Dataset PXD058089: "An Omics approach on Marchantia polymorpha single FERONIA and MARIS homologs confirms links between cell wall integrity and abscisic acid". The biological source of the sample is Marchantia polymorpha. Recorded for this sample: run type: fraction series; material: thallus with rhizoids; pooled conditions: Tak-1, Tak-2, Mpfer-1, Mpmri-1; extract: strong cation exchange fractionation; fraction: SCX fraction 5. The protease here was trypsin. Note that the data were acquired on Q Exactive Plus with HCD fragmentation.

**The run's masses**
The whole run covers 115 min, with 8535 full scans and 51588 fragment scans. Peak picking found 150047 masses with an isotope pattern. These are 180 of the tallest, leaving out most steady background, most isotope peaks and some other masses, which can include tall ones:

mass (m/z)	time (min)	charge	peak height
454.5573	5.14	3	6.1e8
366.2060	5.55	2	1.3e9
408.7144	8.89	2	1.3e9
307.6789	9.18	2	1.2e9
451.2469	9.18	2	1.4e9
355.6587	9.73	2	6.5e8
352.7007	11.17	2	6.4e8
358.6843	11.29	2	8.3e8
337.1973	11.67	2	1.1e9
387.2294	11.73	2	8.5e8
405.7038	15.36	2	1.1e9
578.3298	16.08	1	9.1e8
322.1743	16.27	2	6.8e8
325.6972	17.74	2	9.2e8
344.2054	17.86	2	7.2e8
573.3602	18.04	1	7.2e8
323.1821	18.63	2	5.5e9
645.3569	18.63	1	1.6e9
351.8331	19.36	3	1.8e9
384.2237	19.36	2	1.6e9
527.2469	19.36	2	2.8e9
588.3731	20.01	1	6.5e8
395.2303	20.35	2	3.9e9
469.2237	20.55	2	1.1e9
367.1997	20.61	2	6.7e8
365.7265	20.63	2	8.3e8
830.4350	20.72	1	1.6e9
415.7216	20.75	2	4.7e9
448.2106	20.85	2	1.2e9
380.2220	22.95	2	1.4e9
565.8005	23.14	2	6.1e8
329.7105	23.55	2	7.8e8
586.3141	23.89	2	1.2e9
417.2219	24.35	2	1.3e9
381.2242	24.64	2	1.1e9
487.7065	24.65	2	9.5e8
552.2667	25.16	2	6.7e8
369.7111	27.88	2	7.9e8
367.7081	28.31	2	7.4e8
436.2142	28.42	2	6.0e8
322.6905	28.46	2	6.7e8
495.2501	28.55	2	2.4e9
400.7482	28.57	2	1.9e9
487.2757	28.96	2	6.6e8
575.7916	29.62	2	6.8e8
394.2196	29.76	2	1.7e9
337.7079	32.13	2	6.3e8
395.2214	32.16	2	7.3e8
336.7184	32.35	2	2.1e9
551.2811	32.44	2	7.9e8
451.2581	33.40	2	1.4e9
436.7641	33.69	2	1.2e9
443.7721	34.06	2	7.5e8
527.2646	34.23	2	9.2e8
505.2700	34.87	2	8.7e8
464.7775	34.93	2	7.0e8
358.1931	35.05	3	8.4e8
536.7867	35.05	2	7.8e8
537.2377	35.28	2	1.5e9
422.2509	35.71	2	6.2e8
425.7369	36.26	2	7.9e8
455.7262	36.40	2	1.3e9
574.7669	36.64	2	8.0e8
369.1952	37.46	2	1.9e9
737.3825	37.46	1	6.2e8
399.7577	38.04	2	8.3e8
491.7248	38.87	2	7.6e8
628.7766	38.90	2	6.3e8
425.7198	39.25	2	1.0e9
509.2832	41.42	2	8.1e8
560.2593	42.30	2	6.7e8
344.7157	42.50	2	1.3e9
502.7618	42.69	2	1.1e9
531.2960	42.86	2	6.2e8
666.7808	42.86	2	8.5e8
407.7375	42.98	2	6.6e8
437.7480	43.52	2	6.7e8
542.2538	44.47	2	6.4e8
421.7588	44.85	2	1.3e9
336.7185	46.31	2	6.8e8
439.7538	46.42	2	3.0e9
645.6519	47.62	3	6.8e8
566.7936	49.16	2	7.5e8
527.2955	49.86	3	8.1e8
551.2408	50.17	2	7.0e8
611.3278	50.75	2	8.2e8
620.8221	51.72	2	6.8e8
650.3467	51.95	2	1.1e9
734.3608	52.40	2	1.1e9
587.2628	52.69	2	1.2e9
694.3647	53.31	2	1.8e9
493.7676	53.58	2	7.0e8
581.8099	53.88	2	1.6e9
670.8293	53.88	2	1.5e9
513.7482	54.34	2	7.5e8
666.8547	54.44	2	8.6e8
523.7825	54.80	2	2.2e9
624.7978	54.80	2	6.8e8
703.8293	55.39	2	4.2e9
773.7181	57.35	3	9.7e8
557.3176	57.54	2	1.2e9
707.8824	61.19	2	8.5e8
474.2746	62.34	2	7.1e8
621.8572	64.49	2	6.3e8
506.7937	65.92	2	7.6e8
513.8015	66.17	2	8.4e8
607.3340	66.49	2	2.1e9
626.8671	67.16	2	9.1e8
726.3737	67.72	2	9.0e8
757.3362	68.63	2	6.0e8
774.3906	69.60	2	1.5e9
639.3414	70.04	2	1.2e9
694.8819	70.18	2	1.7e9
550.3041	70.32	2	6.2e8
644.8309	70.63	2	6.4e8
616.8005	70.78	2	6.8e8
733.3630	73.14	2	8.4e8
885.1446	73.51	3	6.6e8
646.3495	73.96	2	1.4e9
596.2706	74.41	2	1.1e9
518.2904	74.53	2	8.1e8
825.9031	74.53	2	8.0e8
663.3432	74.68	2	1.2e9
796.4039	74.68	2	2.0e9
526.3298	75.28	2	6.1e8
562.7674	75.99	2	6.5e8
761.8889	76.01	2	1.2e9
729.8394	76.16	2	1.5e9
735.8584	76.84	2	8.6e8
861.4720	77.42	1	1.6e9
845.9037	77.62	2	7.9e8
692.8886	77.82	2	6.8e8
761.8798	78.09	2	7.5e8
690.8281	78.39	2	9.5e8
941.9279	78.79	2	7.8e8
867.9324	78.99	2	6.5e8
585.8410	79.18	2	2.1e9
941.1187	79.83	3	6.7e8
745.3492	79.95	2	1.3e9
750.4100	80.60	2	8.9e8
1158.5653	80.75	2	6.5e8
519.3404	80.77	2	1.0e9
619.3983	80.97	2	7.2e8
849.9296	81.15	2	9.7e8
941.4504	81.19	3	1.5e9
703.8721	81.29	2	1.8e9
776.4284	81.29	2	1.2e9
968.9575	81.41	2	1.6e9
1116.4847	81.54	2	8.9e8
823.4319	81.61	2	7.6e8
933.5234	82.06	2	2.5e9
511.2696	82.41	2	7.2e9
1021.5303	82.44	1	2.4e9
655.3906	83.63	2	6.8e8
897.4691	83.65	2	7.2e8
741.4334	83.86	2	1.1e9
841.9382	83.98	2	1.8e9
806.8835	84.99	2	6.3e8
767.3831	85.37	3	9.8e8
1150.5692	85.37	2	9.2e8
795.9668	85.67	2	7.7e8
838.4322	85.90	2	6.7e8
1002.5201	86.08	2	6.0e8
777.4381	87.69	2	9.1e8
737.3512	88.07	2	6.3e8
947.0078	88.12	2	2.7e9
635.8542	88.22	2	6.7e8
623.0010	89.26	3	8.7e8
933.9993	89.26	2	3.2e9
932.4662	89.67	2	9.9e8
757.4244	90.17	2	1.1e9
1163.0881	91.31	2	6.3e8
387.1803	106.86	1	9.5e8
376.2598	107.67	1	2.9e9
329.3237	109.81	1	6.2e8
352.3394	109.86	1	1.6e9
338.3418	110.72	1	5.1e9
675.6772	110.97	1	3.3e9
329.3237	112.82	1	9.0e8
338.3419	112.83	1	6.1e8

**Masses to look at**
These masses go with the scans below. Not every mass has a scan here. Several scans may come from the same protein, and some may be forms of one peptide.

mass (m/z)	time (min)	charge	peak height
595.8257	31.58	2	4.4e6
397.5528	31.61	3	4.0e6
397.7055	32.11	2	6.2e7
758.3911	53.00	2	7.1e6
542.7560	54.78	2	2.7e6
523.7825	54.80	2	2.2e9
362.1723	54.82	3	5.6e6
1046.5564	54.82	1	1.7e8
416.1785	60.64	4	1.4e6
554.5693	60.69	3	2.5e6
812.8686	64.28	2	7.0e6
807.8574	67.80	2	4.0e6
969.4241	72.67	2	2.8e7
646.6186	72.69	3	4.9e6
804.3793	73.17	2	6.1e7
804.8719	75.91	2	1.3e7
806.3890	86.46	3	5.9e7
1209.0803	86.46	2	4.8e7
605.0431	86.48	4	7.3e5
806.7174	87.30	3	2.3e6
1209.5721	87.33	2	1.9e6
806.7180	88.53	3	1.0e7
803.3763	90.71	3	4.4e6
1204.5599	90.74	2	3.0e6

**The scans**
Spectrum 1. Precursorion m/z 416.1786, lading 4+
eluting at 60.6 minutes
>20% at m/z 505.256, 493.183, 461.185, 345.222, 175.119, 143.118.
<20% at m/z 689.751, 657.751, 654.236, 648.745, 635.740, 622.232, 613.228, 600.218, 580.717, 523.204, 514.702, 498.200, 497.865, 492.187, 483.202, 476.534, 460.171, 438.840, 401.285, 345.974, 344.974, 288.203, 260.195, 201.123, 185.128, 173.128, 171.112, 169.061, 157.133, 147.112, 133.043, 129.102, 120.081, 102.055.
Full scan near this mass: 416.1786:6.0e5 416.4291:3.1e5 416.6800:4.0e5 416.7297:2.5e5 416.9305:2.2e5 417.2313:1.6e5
Candidate: GILAM[+15.9949]DESNATC[+57.0215]GLR plus a calcium ion in place of two protons (+37.947 Da), site not determined
Probability: 0.90
Other candidates: -
Protein: Fructose-bisphosphate aldolase (AXG93_4542s1060, A0A176W271)
Peak annotations:
m/z 143.118: a2
m/z 175.119: y1
m/z 505.256: y4
m/z 345.222: y3
m/z 171.112: b2
m/z 288.203: y2
m/z 657.751: y12-CH4SO(2+)
m/z 157.133: int. LA-CO
m/z 622.232: y11-CH4SO(2+)
m/z 689.751: y12(2+)
m/z 580.717: y10(2+)
m/z 523.204: y9(2+)
m/z 185.128: int. LA
m/z 133.043: imm(C(cam))
m/z 654.236: y11(2+)

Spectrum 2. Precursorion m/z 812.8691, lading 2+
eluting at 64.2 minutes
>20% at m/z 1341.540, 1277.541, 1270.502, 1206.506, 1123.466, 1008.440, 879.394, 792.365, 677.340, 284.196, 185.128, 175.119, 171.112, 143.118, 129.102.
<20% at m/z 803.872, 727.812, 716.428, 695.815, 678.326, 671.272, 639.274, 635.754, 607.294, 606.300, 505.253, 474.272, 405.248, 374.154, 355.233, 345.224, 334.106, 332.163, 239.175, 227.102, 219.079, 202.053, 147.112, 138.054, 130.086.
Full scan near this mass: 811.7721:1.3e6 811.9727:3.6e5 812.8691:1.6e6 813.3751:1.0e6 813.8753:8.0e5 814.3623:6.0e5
Compared with scan 1, the neutral mass is about 36.96 Da lighter. Recurring here: that scan's b2, y1, y3 and y4. Shifted by that mass, divided by the ion's charge: that scan's y11(2+) to 635.754, y12(2+) to 671.272.
Candidate: GILAM[+15.9949]DESN[+0.9840]ATC[+57.0215]GLR
Probability: 0.98
Other candidates: -
Protein: Fructose-bisphosphate aldolase (AXG93_4542s1060, A0A176W271)
Peak annotations:
m/z 1123.466: y10
m/z 284.196: b3
m/z 879.394: y8
m/z 1270.502: y11
m/z 171.112: b2
m/z 1341.540: y12
m/z 1008.440: y9
m/z 1206.506: y11-CH4SO
m/z 1277.541: y12-CH4SO
m/z 677.340: y6
m/z 175.119: y1
m/z 792.365: y7
m/z 143.118: a2
m/z 185.128: int. LA
m/z 606.300: y5
m/z 635.754: y11(2+)
m/z 505.253: y4
m/z 345.224: y3
m/z 355.233: b4
m/z 727.812: y13(2+)
m/z 219.079: int. AM[+15.9949]
m/z 639.274: y12-CH4SO(2+)
m/z 334.106: int. AM[+15.9949]D
m/z 671.272: y12(2+)
m/z 695.815: y13-CH4SO(2+)
m/z 332.163: int. LAM[+15.9949]

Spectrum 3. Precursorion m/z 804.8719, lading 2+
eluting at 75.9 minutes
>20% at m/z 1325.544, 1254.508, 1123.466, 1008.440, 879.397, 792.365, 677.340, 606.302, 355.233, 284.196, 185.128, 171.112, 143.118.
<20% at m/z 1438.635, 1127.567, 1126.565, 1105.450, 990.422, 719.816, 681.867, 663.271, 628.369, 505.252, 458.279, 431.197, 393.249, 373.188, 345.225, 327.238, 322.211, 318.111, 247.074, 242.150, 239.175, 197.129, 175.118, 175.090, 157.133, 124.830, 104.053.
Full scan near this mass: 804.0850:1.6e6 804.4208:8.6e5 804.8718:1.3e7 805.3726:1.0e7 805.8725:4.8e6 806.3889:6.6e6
Compared with scan 2, this peptide measures about 15.99 Da lighter. The peaks in common include that scan's y3, y4, y5, y6, y7, y8, y9 and y10. Shifted by that mass, divided by the ion's charge: that scan's y11 to 1254.508, y12 to 1325.544, y12(2+) to 663.271, y13(2+) to 719.816.
Candidate: GILAMDESN[+0.9840]ATC[+57.0215]GLR
Probability: 0.99
Other candidates: -
Protein: Fructose-bisphosphate aldolase (AXG93_4542s1060, A0A176W271)
Peak annotations:
m/z 1123.466: y10
m/z 284.196: b3
m/z 1254.508: y11
m/z 879.397: y8
m/z 677.340: y6
m/z 1325.544: y12
m/z 792.365: y7
m/z 171.112: b2
m/z 1008.440: y9
m/z 355.233: b4
m/z 143.118: a2
m/z 606.302: y5
m/z 185.128: int. LA
m/z 175.118: y1
m/z 505.252: y4
m/z 327.238: a4
m/z 1438.635: y13
m/z 345.225: y3
m/z 431.197: y8-H2O(2+)
m/z 104.053: imm(M)
m/z 990.422: y9-H2O
m/z 157.133: int. LA-CO
m/z 1105.450: y10-H2O
m/z 318.111: int. AMD
m/z 247.074: int. MD
m/z 719.816: y13(2+)
m/z 663.271: y12(2+)

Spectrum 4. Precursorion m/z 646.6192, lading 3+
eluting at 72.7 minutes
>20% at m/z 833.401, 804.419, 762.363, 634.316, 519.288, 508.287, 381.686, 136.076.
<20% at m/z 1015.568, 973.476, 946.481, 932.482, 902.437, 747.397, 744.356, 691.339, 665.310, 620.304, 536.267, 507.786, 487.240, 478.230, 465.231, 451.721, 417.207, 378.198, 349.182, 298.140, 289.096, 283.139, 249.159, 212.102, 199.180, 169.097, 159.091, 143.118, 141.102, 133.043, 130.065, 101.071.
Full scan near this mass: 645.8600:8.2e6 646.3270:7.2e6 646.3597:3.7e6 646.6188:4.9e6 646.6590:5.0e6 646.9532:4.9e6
Candidate: AGSNNESWC[+57.0215]QGLDGLSSR
Probability: 0.90
Other candidates: -
Protein: Fructose-bisphosphate aldolase (AXG93_4542s1060, A0A176W271)
Peak annotations:
m/z 634.316: y6
m/z 519.288: y5
m/z 804.419: y8
m/z 101.071: a2
m/z 349.182: y3
m/z 133.043: imm(C(cam))
m/z 159.091: imm(W)
m/z 747.397: y7
m/z 932.482: y9

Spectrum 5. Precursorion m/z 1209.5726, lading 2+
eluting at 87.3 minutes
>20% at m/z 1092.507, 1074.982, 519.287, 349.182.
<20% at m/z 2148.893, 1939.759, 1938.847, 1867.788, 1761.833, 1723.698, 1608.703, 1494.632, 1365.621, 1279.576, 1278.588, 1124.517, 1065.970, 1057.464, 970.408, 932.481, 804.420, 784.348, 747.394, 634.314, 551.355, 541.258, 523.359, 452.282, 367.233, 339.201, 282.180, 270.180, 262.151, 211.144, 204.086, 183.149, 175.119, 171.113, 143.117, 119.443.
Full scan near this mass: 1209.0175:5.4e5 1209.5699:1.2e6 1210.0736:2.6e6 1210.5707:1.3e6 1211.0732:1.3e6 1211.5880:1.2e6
Against scan 4, this peptide measures about 480.29 Da heavier. Recurring here: that scan's y3, y5, y6, y7, y8 and y9.
Candidate: GLVPLAGSN[+0.9840]NESWC[+57.0215]QGLDGLSSR
Probability: 0.90
Other candidates: -
Protein: Fructose-bisphosphate aldolase (AXG93_4542s1060, A0A176W271)
Peak annotations:
m/z 1074.982: y20(2+)
m/z 519.287: y5
m/z 1092.507: y10
m/z 349.182: y3
m/z 634.314: y6
m/z 282.180: int. PLA
m/z 1867.788: y17
m/z 804.420: y8
m/z 1365.621: y12
m/z 183.149: int. PL-CO
m/z 211.144: int. PL
m/z 1278.588: y11
m/z 1065.970: y20-H2O(2+)
m/z 932.481: y9
m/z 171.113: b2
m/z 175.119: y1
m/z 541.258: int. PLAGSN[+0.9840]
m/z 551.355: b6
m/z 262.151: y2
m/z 270.180: b3
m/z 1608.703: y14
m/z 1124.517: y21(2+)
m/z 339.201: int. PLAG
m/z 367.233: b4
m/z 747.394: y7
m/z 143.117: a2
m/z 523.359: a6

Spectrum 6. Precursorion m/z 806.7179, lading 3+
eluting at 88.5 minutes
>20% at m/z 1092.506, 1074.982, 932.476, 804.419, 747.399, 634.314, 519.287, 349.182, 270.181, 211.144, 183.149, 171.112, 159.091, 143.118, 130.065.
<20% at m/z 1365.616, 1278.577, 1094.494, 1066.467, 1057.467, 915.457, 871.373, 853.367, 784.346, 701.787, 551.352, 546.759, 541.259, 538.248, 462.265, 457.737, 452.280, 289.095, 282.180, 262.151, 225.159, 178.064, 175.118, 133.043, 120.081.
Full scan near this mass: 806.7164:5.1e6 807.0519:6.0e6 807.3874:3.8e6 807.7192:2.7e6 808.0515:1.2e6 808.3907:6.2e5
The same neutral mass as scan 5, at another charge. Recurring here: that scan's y6, y7, y8, y9, y10, y11, y12 and y20(2+).
Candidate: GLVPLAGSN[+0.9840]NESWC[+57.0215]QGLDGLSSR
Probability: 0.50
Other candidates: GLVPLAGSNN[+0.9840]ESWC[+57.0215]QGLDGLSSR 0.45
The fragments leave the site open.
Protein: Fructose-bisphosphate aldolase (AXG93_4542s1060, A0A176W271)
Peak annotations, taking the likeliest candidate:
m/z 804.419: y8
m/z 519.287: y5
m/z 634.314: y6
m/z 159.091: imm(W)
m/z 171.112: b2
m/z 349.182: y3
m/z 1092.506: y10
m/z 932.476: y9
m/z 1074.982: y20(2+)
m/z 143.118: a2
m/z 270.181: b3
m/z 183.149: int. PL-CO
m/z 211.144: int. PL
m/z 747.399: y7
m/z 282.180: int. PLA
m/z 133.043: imm(C(cam))
m/z 915.457: y9-NH3
m/z 289.095: int. C[+57.0215]Q
m/z 262.151: y2
m/z 853.367: y15-H2O(2+)
m/z 551.352: b6
m/z 175.118: y1
m/z 1278.577: y11
m/z 1365.616: y12
m/z 541.259: int. PLAGSN[+0.9840]
m/z 546.759: y10(2+)
m/z 457.737: y9-H2O(2+)
m/z 1066.467: y20-NH3(2+)
m/z 538.248: y10-NH3(2+)
m/z 462.265: y4

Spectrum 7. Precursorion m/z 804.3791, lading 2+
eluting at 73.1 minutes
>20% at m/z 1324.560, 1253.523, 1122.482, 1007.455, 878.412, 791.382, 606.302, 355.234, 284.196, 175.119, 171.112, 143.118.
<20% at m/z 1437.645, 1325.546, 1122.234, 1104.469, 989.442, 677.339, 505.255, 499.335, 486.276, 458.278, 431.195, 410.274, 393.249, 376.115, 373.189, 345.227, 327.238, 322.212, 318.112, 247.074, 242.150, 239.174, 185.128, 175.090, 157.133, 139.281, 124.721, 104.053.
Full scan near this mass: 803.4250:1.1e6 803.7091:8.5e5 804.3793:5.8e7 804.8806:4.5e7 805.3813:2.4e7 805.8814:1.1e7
Relative to scan 3, the neutral mass is about 0.99 Da lighter. The peaks in common include scan 3's b2, b3, b4, y1, y3, y4, y5 and y6. Moved by the same mass: scan 3's y7 to 791.382, y8 to 878.412, y9 to 1007.455, y10 to 1122.482, y11 to 1253.523.
Candidate: GILAMDESNATC[+57.0215]GLR
Probability: 0.99
Other candidates: -
Protein: Fructose-bisphosphate aldolase (AXG93_4542s1060, A0A176W271)
Peak annotations:
m/z 1122.482: y10
m/z 1253.523: y11
m/z 284.196: b3
m/z 1324.560: y12
m/z 878.412: y8
m/z 1007.455: y9
m/z 171.112: b2
m/z 143.118: a2
m/z 355.234: b4
m/z 606.302: y5
m/z 791.382: y7
m/z 175.119: y1
m/z 677.339: y6
m/z 505.255: y4
m/z 185.128: int. LA
m/z 345.227: y3
m/z 104.053: imm(M)
m/z 1437.645: y13
m/z 458.278: a5
m/z 327.238: a4
m/z 431.195: y8-NH3(2+)
m/z 989.442: y9-H2O
m/z 157.133: int. LA-CO
m/z 318.112: int. AMD
m/z 247.074: int. MD
m/z 376.115: int. MDE
m/z 486.276: b5
m/z 1104.469: y10-H2O

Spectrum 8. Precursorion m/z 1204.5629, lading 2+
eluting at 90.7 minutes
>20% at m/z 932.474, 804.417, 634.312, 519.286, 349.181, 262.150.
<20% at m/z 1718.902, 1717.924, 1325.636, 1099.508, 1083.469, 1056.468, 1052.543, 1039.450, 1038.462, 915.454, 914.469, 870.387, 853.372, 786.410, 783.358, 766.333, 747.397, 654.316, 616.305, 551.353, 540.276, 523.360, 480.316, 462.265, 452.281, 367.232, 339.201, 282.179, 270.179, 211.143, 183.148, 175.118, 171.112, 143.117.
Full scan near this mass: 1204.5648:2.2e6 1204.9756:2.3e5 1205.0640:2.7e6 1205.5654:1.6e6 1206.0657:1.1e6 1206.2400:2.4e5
Compared with scan 5, the neutral mass is about 10.02 Da lighter. The peaks in common include scan 5's y1, y2, y3, y5, y6, y7, y8 and y9.
Candidate: GLVPLAGSNNESWC[+47.9847]QGLDGLSSR
Probability: 0.90
Other candidates: -
Protein: Fructose-bisphosphate aldolase (AXG93_4542s1060, A0A176W271)
Peak annotations:
m/z 804.417: y8
m/z 349.181: y3
m/z 634.312: y6
m/z 519.286: y5
m/z 932.474: y9
m/z 262.150: y2
m/z 1083.469: y10
m/z 175.118: y1
m/z 747.397: y7
m/z 282.179: int. PLA
m/z 183.148: int. PL-CO
m/z 211.143: int. PL
m/z 915.454: y9-NH3
m/z 786.410: y8-H2O
m/z 462.265: y4
m/z 551.353: b6
m/z 171.112: b2
m/z 270.179: b3
m/z 367.232: b4
m/z 339.201: int. PLAG
m/z 1325.636: b13
m/z 540.276: int. PLAGSN
m/z 914.469: y9-H2O
m/z 616.305: y6-H2O
m/z 523.360: a6
m/z 143.117: a2
m/z 480.316: b5

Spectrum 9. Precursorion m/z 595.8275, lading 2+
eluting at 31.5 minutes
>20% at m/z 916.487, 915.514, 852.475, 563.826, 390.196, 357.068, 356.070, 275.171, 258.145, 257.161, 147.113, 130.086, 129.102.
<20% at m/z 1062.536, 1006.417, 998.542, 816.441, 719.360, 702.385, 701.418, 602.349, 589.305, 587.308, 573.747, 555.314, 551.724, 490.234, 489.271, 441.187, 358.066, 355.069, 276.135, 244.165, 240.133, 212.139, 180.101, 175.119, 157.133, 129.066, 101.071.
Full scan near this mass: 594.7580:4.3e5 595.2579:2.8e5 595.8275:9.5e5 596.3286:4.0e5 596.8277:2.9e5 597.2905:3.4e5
Candidate: KM[+15.9949]VDVLVDQK
Probability: 0.99
Other candidates: -
Protein: Fructose-bisphosphate aldolase (AXG93_4542s1060, A0A176W271)
Peak annotations:
m/z 129.102: y1-H2O
m/z 275.171: y2
m/z 258.145: y2-NH3
m/z 147.113: y1
m/z 563.826: parent-CH4SO(2+)
m/z 257.161: y2-H2O
m/z 390.196: y3
m/z 916.487: b8
m/z 915.514: y8
m/z 130.086: y1-NH3
m/z 852.475: b8-CH4SO
m/z 212.139: b2-CH4SO
m/z 702.385: b6
m/z 1062.536: y9
m/z 602.349: y5
m/z 587.308: parent-NH3(2+)
m/z 816.441: y7
m/z 101.071: imm(Q)
m/z 276.135: b2
m/z 489.271: y4
m/z 701.418: y6
m/z 589.305: b5
m/z 490.234: b4

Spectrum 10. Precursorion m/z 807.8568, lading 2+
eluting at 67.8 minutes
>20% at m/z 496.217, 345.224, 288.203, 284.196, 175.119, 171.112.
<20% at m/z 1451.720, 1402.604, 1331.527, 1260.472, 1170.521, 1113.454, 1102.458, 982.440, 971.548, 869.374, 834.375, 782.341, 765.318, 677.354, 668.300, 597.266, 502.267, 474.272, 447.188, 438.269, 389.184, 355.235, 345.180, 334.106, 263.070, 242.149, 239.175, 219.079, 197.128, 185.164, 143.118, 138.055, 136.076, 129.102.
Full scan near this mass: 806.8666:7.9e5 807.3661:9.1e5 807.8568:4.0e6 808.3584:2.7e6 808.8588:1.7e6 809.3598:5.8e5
Against scan 7, the neutral mass is about 6.96 Da heavier. Recurring here: scan 7's b2, b3, b4, y1 and y3. Shifted by that mass: that scan's y11 to 1260.472, y12 to 1331.527.
Candidate: GILAM[+15.9949]DESNATC[+47.9847]GLR
Probability: 0.90
Other candidates: -
Protein: Fructose-bisphosphate aldolase (AXG93_4542s1060, A0A176W271)
Peak annotations:
m/z 345.224: y3
m/z 175.119: y1
m/z 288.203: y2
m/z 284.196: b3
m/z 496.217: y4
m/z 171.112: b2
m/z 143.118: a2
m/z 597.266: y5
m/z 869.374: y8
m/z 668.300: y6
m/z 782.341: y7
m/z 355.235: b4
m/z 1331.527: y12
m/z 1113.454: y10
m/z 334.106: int. AM[+15.9949]D
m/z 219.079: int. AM[+15.9949]
m/z 1102.458: b11-NH3
m/z 474.272: a5
m/z 447.188: int. LAM[+15.9949]D
m/z 502.267: b5
m/z 1260.472: y11
m/z 765.318: y7-NH3
m/z 438.269: b5-CH4SO
m/z 263.070: int. M[+15.9949]D

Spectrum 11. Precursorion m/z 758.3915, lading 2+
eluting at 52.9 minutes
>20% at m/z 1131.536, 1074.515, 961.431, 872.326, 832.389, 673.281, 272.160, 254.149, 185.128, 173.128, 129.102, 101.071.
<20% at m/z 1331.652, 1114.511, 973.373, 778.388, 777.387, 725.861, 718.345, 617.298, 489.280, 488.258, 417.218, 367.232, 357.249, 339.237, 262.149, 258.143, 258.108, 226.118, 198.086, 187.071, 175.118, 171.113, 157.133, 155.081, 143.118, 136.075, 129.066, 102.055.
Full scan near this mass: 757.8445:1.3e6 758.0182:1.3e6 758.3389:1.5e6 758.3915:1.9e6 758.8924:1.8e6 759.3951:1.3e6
Candidate: LASIGLENTEANRQ
Probability: 0.99
Other candidates: -
Protein: Fructose-bisphosphate aldolase (AXG93_4542s1060, A0A176W271)
Peak annotations:
m/z 1131.536: y10
m/z 961.431: y8
m/z 272.160: b3
m/z 832.389: y7
m/z 254.149: b3-H2O
m/z 185.128: b2
m/z 1074.515: y9
m/z 101.071: imm(Q)
m/z 718.345: y6
m/z 102.055: imm(E)
m/z 617.298: y5
m/z 1331.652: y12
m/z 488.258: y4
m/z 157.133: a2
m/z 129.066: y1-H2O
m/z 143.118: int. IG-CO
m/z 258.143: int. SIG
m/z 367.232: b4-H2O
m/z 1114.511: y10-NH3
m/z 171.113: int. IG
m/z 417.218: y3

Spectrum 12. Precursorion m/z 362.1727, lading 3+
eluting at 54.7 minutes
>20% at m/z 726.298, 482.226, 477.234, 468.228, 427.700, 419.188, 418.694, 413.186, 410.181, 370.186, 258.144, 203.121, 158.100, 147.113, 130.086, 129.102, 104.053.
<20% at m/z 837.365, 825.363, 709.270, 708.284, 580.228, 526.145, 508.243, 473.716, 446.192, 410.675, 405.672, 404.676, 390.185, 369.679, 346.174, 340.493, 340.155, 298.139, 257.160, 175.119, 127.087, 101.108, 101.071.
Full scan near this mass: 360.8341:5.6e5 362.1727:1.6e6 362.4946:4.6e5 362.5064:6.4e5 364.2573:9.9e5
Candidate: MVDVLVDQK + a calcium ion in place of two protons (+37.947 Da) (site open)
Probability: 0.90
Other candidates: -
Protein: Fructose-bisphosphate aldolase (AXG93_4542s1060, A0A176W271)
Peak annotations:
m/z 104.053: imm(M)
m/z 203.121: a2
m/z 477.234: y8(2+)
m/z 419.188: y7-NH3(2+)
m/z 370.186: y6(2+)
m/z 129.102: y1-H2O
m/z 427.700: y7(2+)
m/z 468.228: y8-H2O(2+)
m/z 418.694: y7-H2O(2+)
m/z 147.113: y1
m/z 130.086: y1-NH3
m/z 258.144: y2-NH3
m/z 101.071: imm(Q)
m/z 257.160: y2-H2O
m/z 837.365: y7-NH3
m/z 101.108: imm(K)

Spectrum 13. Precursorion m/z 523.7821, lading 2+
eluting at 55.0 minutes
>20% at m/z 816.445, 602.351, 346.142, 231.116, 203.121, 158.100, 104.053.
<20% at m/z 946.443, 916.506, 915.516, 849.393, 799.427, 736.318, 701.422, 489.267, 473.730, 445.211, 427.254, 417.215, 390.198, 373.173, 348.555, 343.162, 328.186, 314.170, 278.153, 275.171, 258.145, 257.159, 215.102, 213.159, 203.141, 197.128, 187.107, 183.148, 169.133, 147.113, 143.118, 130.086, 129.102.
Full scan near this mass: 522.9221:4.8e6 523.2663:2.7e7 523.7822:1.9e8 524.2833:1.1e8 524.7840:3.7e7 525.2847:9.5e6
Against scan 9, the neutral mass is about 144.09 Da lighter. Recurring here: scan 9's y1, y2, y3, y4, y5, y6, y7 and y8. Shifted by that mass: scan 9's b4 to 346.142 (b3 here), b5 to 445.211 (b4 here).
Candidate: MVDVLVDQK
Probability: 0.99
Other candidates: -
Protein: Fructose-bisphosphate aldolase (AXG93_4542s1060, A0A176W271)
Peak annotations:
m/z 203.121: a2
m/z 816.445: y7
m/z 104.053: imm(M)
m/z 346.142: b3
m/z 602.351: y5
m/z 231.116: b2
m/z 275.171: y2
m/z 390.198: y3
m/z 328.186: int. DVL
m/z 489.267: y4
m/z 258.145: y2-NH3
m/z 215.102: int. VD
m/z 915.516: y8
m/z 701.422: y6
m/z 129.102: y1-H2O
m/z 427.254: int. VDVL
m/z 147.113: y1
m/z 257.159: y2-H2O
m/z 187.107: int. VD-CO
m/z 417.215: a4
m/z 213.159: int. VL
m/z 314.170: int. VDV
m/z 373.173: y3-NH3
m/z 343.162: int. VDQ
m/z 445.211: b4
m/z 130.086: y1-NH3

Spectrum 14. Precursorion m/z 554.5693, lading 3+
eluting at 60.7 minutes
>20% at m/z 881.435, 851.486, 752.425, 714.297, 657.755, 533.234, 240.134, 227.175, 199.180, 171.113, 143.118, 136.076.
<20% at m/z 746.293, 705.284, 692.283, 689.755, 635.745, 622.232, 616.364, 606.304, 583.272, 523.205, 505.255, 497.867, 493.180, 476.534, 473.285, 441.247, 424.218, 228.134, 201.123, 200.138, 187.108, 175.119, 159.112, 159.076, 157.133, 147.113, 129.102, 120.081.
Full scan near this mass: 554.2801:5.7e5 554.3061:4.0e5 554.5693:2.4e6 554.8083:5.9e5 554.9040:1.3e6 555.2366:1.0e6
Candidate: GILAM[+15.9949]DESNATC[+57.0215]GLR plus a calcium ion in place of two protons (+37.947 Da), site not determined
Probability: 0.40
Other candidates: something unlisted 0.60
Protein: Fructose-bisphosphate aldolase (AXG93_4542s1060, A0A176W271), if the peptide is right
Peak annotations:
m/z 143.118: a2
m/z 533.234: parent-CH4SO(3+)
m/z 714.297: y13-CH4SO(2+)
m/z 657.755: y12-CH4SO(2+)
m/z 171.113: b2
m/z 175.119: y1
m/z 746.293: y13(2+)
m/z 606.304: y5
m/z 505.255: y4
m/z 689.755: y12(2+)
m/z 497.867: y13(3+)
m/z 523.205: y9(2+)

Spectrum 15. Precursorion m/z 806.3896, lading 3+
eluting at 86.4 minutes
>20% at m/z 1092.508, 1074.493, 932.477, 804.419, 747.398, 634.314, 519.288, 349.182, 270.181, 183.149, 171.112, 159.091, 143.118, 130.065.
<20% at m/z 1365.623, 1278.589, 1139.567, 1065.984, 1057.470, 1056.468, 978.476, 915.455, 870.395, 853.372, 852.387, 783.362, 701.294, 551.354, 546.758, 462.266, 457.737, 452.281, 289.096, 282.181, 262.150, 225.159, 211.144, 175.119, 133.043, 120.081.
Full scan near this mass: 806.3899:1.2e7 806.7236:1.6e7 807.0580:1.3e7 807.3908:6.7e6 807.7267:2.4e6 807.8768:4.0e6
Against scan 5, this peptide measures about 0.98 Da lighter. Recurring here: scan 5's y5, y6, y7, y8, y9, y10, y11 and y12. Moved by the same mass, divided by the ion's charge: scan 5's y20(2+) to 1074.493.
Candidate: GLVPLAGSNNESWC[+57.0215]QGLDGLSSR
Probability: 0.99
Other candidates: -
Protein: Fructose-bisphosphate aldolase (AXG93_4542s1060, A0A176W271)
Peak annotations:
m/z 804.419: y8
m/z 519.288: y5
m/z 634.314: y6
m/z 159.091: imm(W)
m/z 171.112: b2
m/z 1092.508: y10
m/z 349.182: y3
m/z 932.477: y9
m/z 143.118: a2
m/z 1074.493: y20(2+)
m/z 270.181: b3
m/z 183.149: int. PL-CO
m/z 747.398: y7
m/z 133.043: imm(C(cam))
m/z 915.455: y9-NH3
m/z 211.144: int. PL
m/z 1365.623: y12
m/z 262.150: y2
m/z 289.096: int. C[+57.0215]Q
m/z 1278.589: y11
m/z 282.181: int. PLA
m/z 1065.984: y20-NH3(2+)
m/z 546.758: y10(2+)
m/z 551.354: b6
m/z 175.119: y1
m/z 853.372: y15-NH3(2+)
m/z 457.737: y9-H2O(2+)
m/z 1139.567: b12
m/z 462.266: y4

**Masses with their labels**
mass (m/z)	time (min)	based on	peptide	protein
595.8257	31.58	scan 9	KM[+15.9949]VDVLVDQK	Fructose-bisphosphate aldolase (A0A176W271)
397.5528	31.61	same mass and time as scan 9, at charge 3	KM[+15.9949]VDVLVDQK	Fructose-bisphosphate aldolase (A0A176W271)
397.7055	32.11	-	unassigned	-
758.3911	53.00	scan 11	LASIGLENTEANRQ	Fructose-bisphosphate aldolase (A0A176W271)
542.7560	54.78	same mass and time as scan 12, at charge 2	MVDVLVDQK with a calcium ion in place of two protons (+37.947 Da) (unlocalised)	Fructose-bisphosphate aldolase (A0A176W271)
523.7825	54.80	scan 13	MVDVLVDQK	Fructose-bisphosphate aldolase (A0A176W271)
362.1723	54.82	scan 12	MVDVLVDQK, carrying a calcium ion in place of two protons (+37.947 Da) at an undetermined site	Fructose-bisphosphate aldolase (A0A176W271)
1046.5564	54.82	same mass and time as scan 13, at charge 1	MVDVLVDQK	Fructose-bisphosphate aldolase (A0A176W271)
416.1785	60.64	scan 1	GILAM[+15.9949]DESNATC[+57.0215]GLR with a calcium ion in place of two protons (+37.947 Da); the site is not settled	Fructose-bisphosphate aldolase (A0A176W271)
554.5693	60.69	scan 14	GILAM[+15.9949]DESNATC[+57.0215]GLR plus a calcium ion in place of two protons (+37.947 Da), site not determined (only a guess)	Fructose-bisphosphate aldolase (A0A176W271), if the peptide is right
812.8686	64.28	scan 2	GILAM[+15.9949]DESN[+0.9840]ATC[+57.0215]GLR	Fructose-bisphosphate aldolase (A0A176W271)
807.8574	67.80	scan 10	GILAM[+15.9949]DESNATC[+47.9847]GLR	Fructose-bisphosphate aldolase (A0A176W271)
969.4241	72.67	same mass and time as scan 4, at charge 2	AGSNNESWC[+57.0215]QGLDGLSSR	Fructose-bisphosphate aldolase (A0A176W271)
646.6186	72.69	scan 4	AGSNNESWC[+57.0215]QGLDGLSSR	Fructose-bisphosphate aldolase (A0A176W271)
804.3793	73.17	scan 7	GILAMDESNATC[+57.0215]GLR	Fructose-bisphosphate aldolase (A0A176W271)
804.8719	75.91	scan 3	GILAMDESN[+0.9840]ATC[+57.0215]GLR	Fructose-bisphosphate aldolase (A0A176W271)
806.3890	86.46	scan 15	GLVPLAGSNNESWC[+57.0215]QGLDGLSSR	Fructose-bisphosphate aldolase (A0A176W271)
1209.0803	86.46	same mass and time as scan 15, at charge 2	GLVPLAGSNNESWC[+57.0215]QGLDGLSSR	Fructose-bisphosphate aldolase (A0A176W271)
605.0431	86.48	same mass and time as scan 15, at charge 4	GLVPLAGSNNESWC[+57.0215]QGLDGLSSR	Fructose-bisphosphate aldolase (A0A176W271)
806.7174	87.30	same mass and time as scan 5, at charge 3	GLVPLAGSN[+0.9840]NESWC[+57.0215]QGLDGLSSR	Fructose-bisphosphate aldolase (A0A176W271)
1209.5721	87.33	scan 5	GLVPLAGSN[+0.9840]NESWC[+57.0215]QGLDGLSSR	Fructose-bisphosphate aldolase (A0A176W271)
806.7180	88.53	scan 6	GLVPLAGSN[+0.9840]NESWC[+57.0215]QGLDGLSSR (site uncertain)	Fructose-bisphosphate aldolase (A0A176W271)
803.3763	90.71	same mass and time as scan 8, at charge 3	GLVPLAGSNNESWC[+47.9847]QGLDGLSSR	Fructose-bisphosphate aldolase (A0A176W271)
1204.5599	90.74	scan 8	GLVPLAGSNNESWC[+47.9847]QGLDGLSSR	Fructose-bisphosphate aldolase (A0A176W271)

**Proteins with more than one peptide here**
- Scans 1, 2, 3, 4, 5, 6, 7, 8, 9, 10, 11, 12, 13 and 15: 6 peptides of Fructose-bisphosphate aldolase (AXG93_4542s1060, A0A176W271). These scans cover residues 68-96, 131-140 and 150-172 of its 398 residues. Scan 14 may belong here too.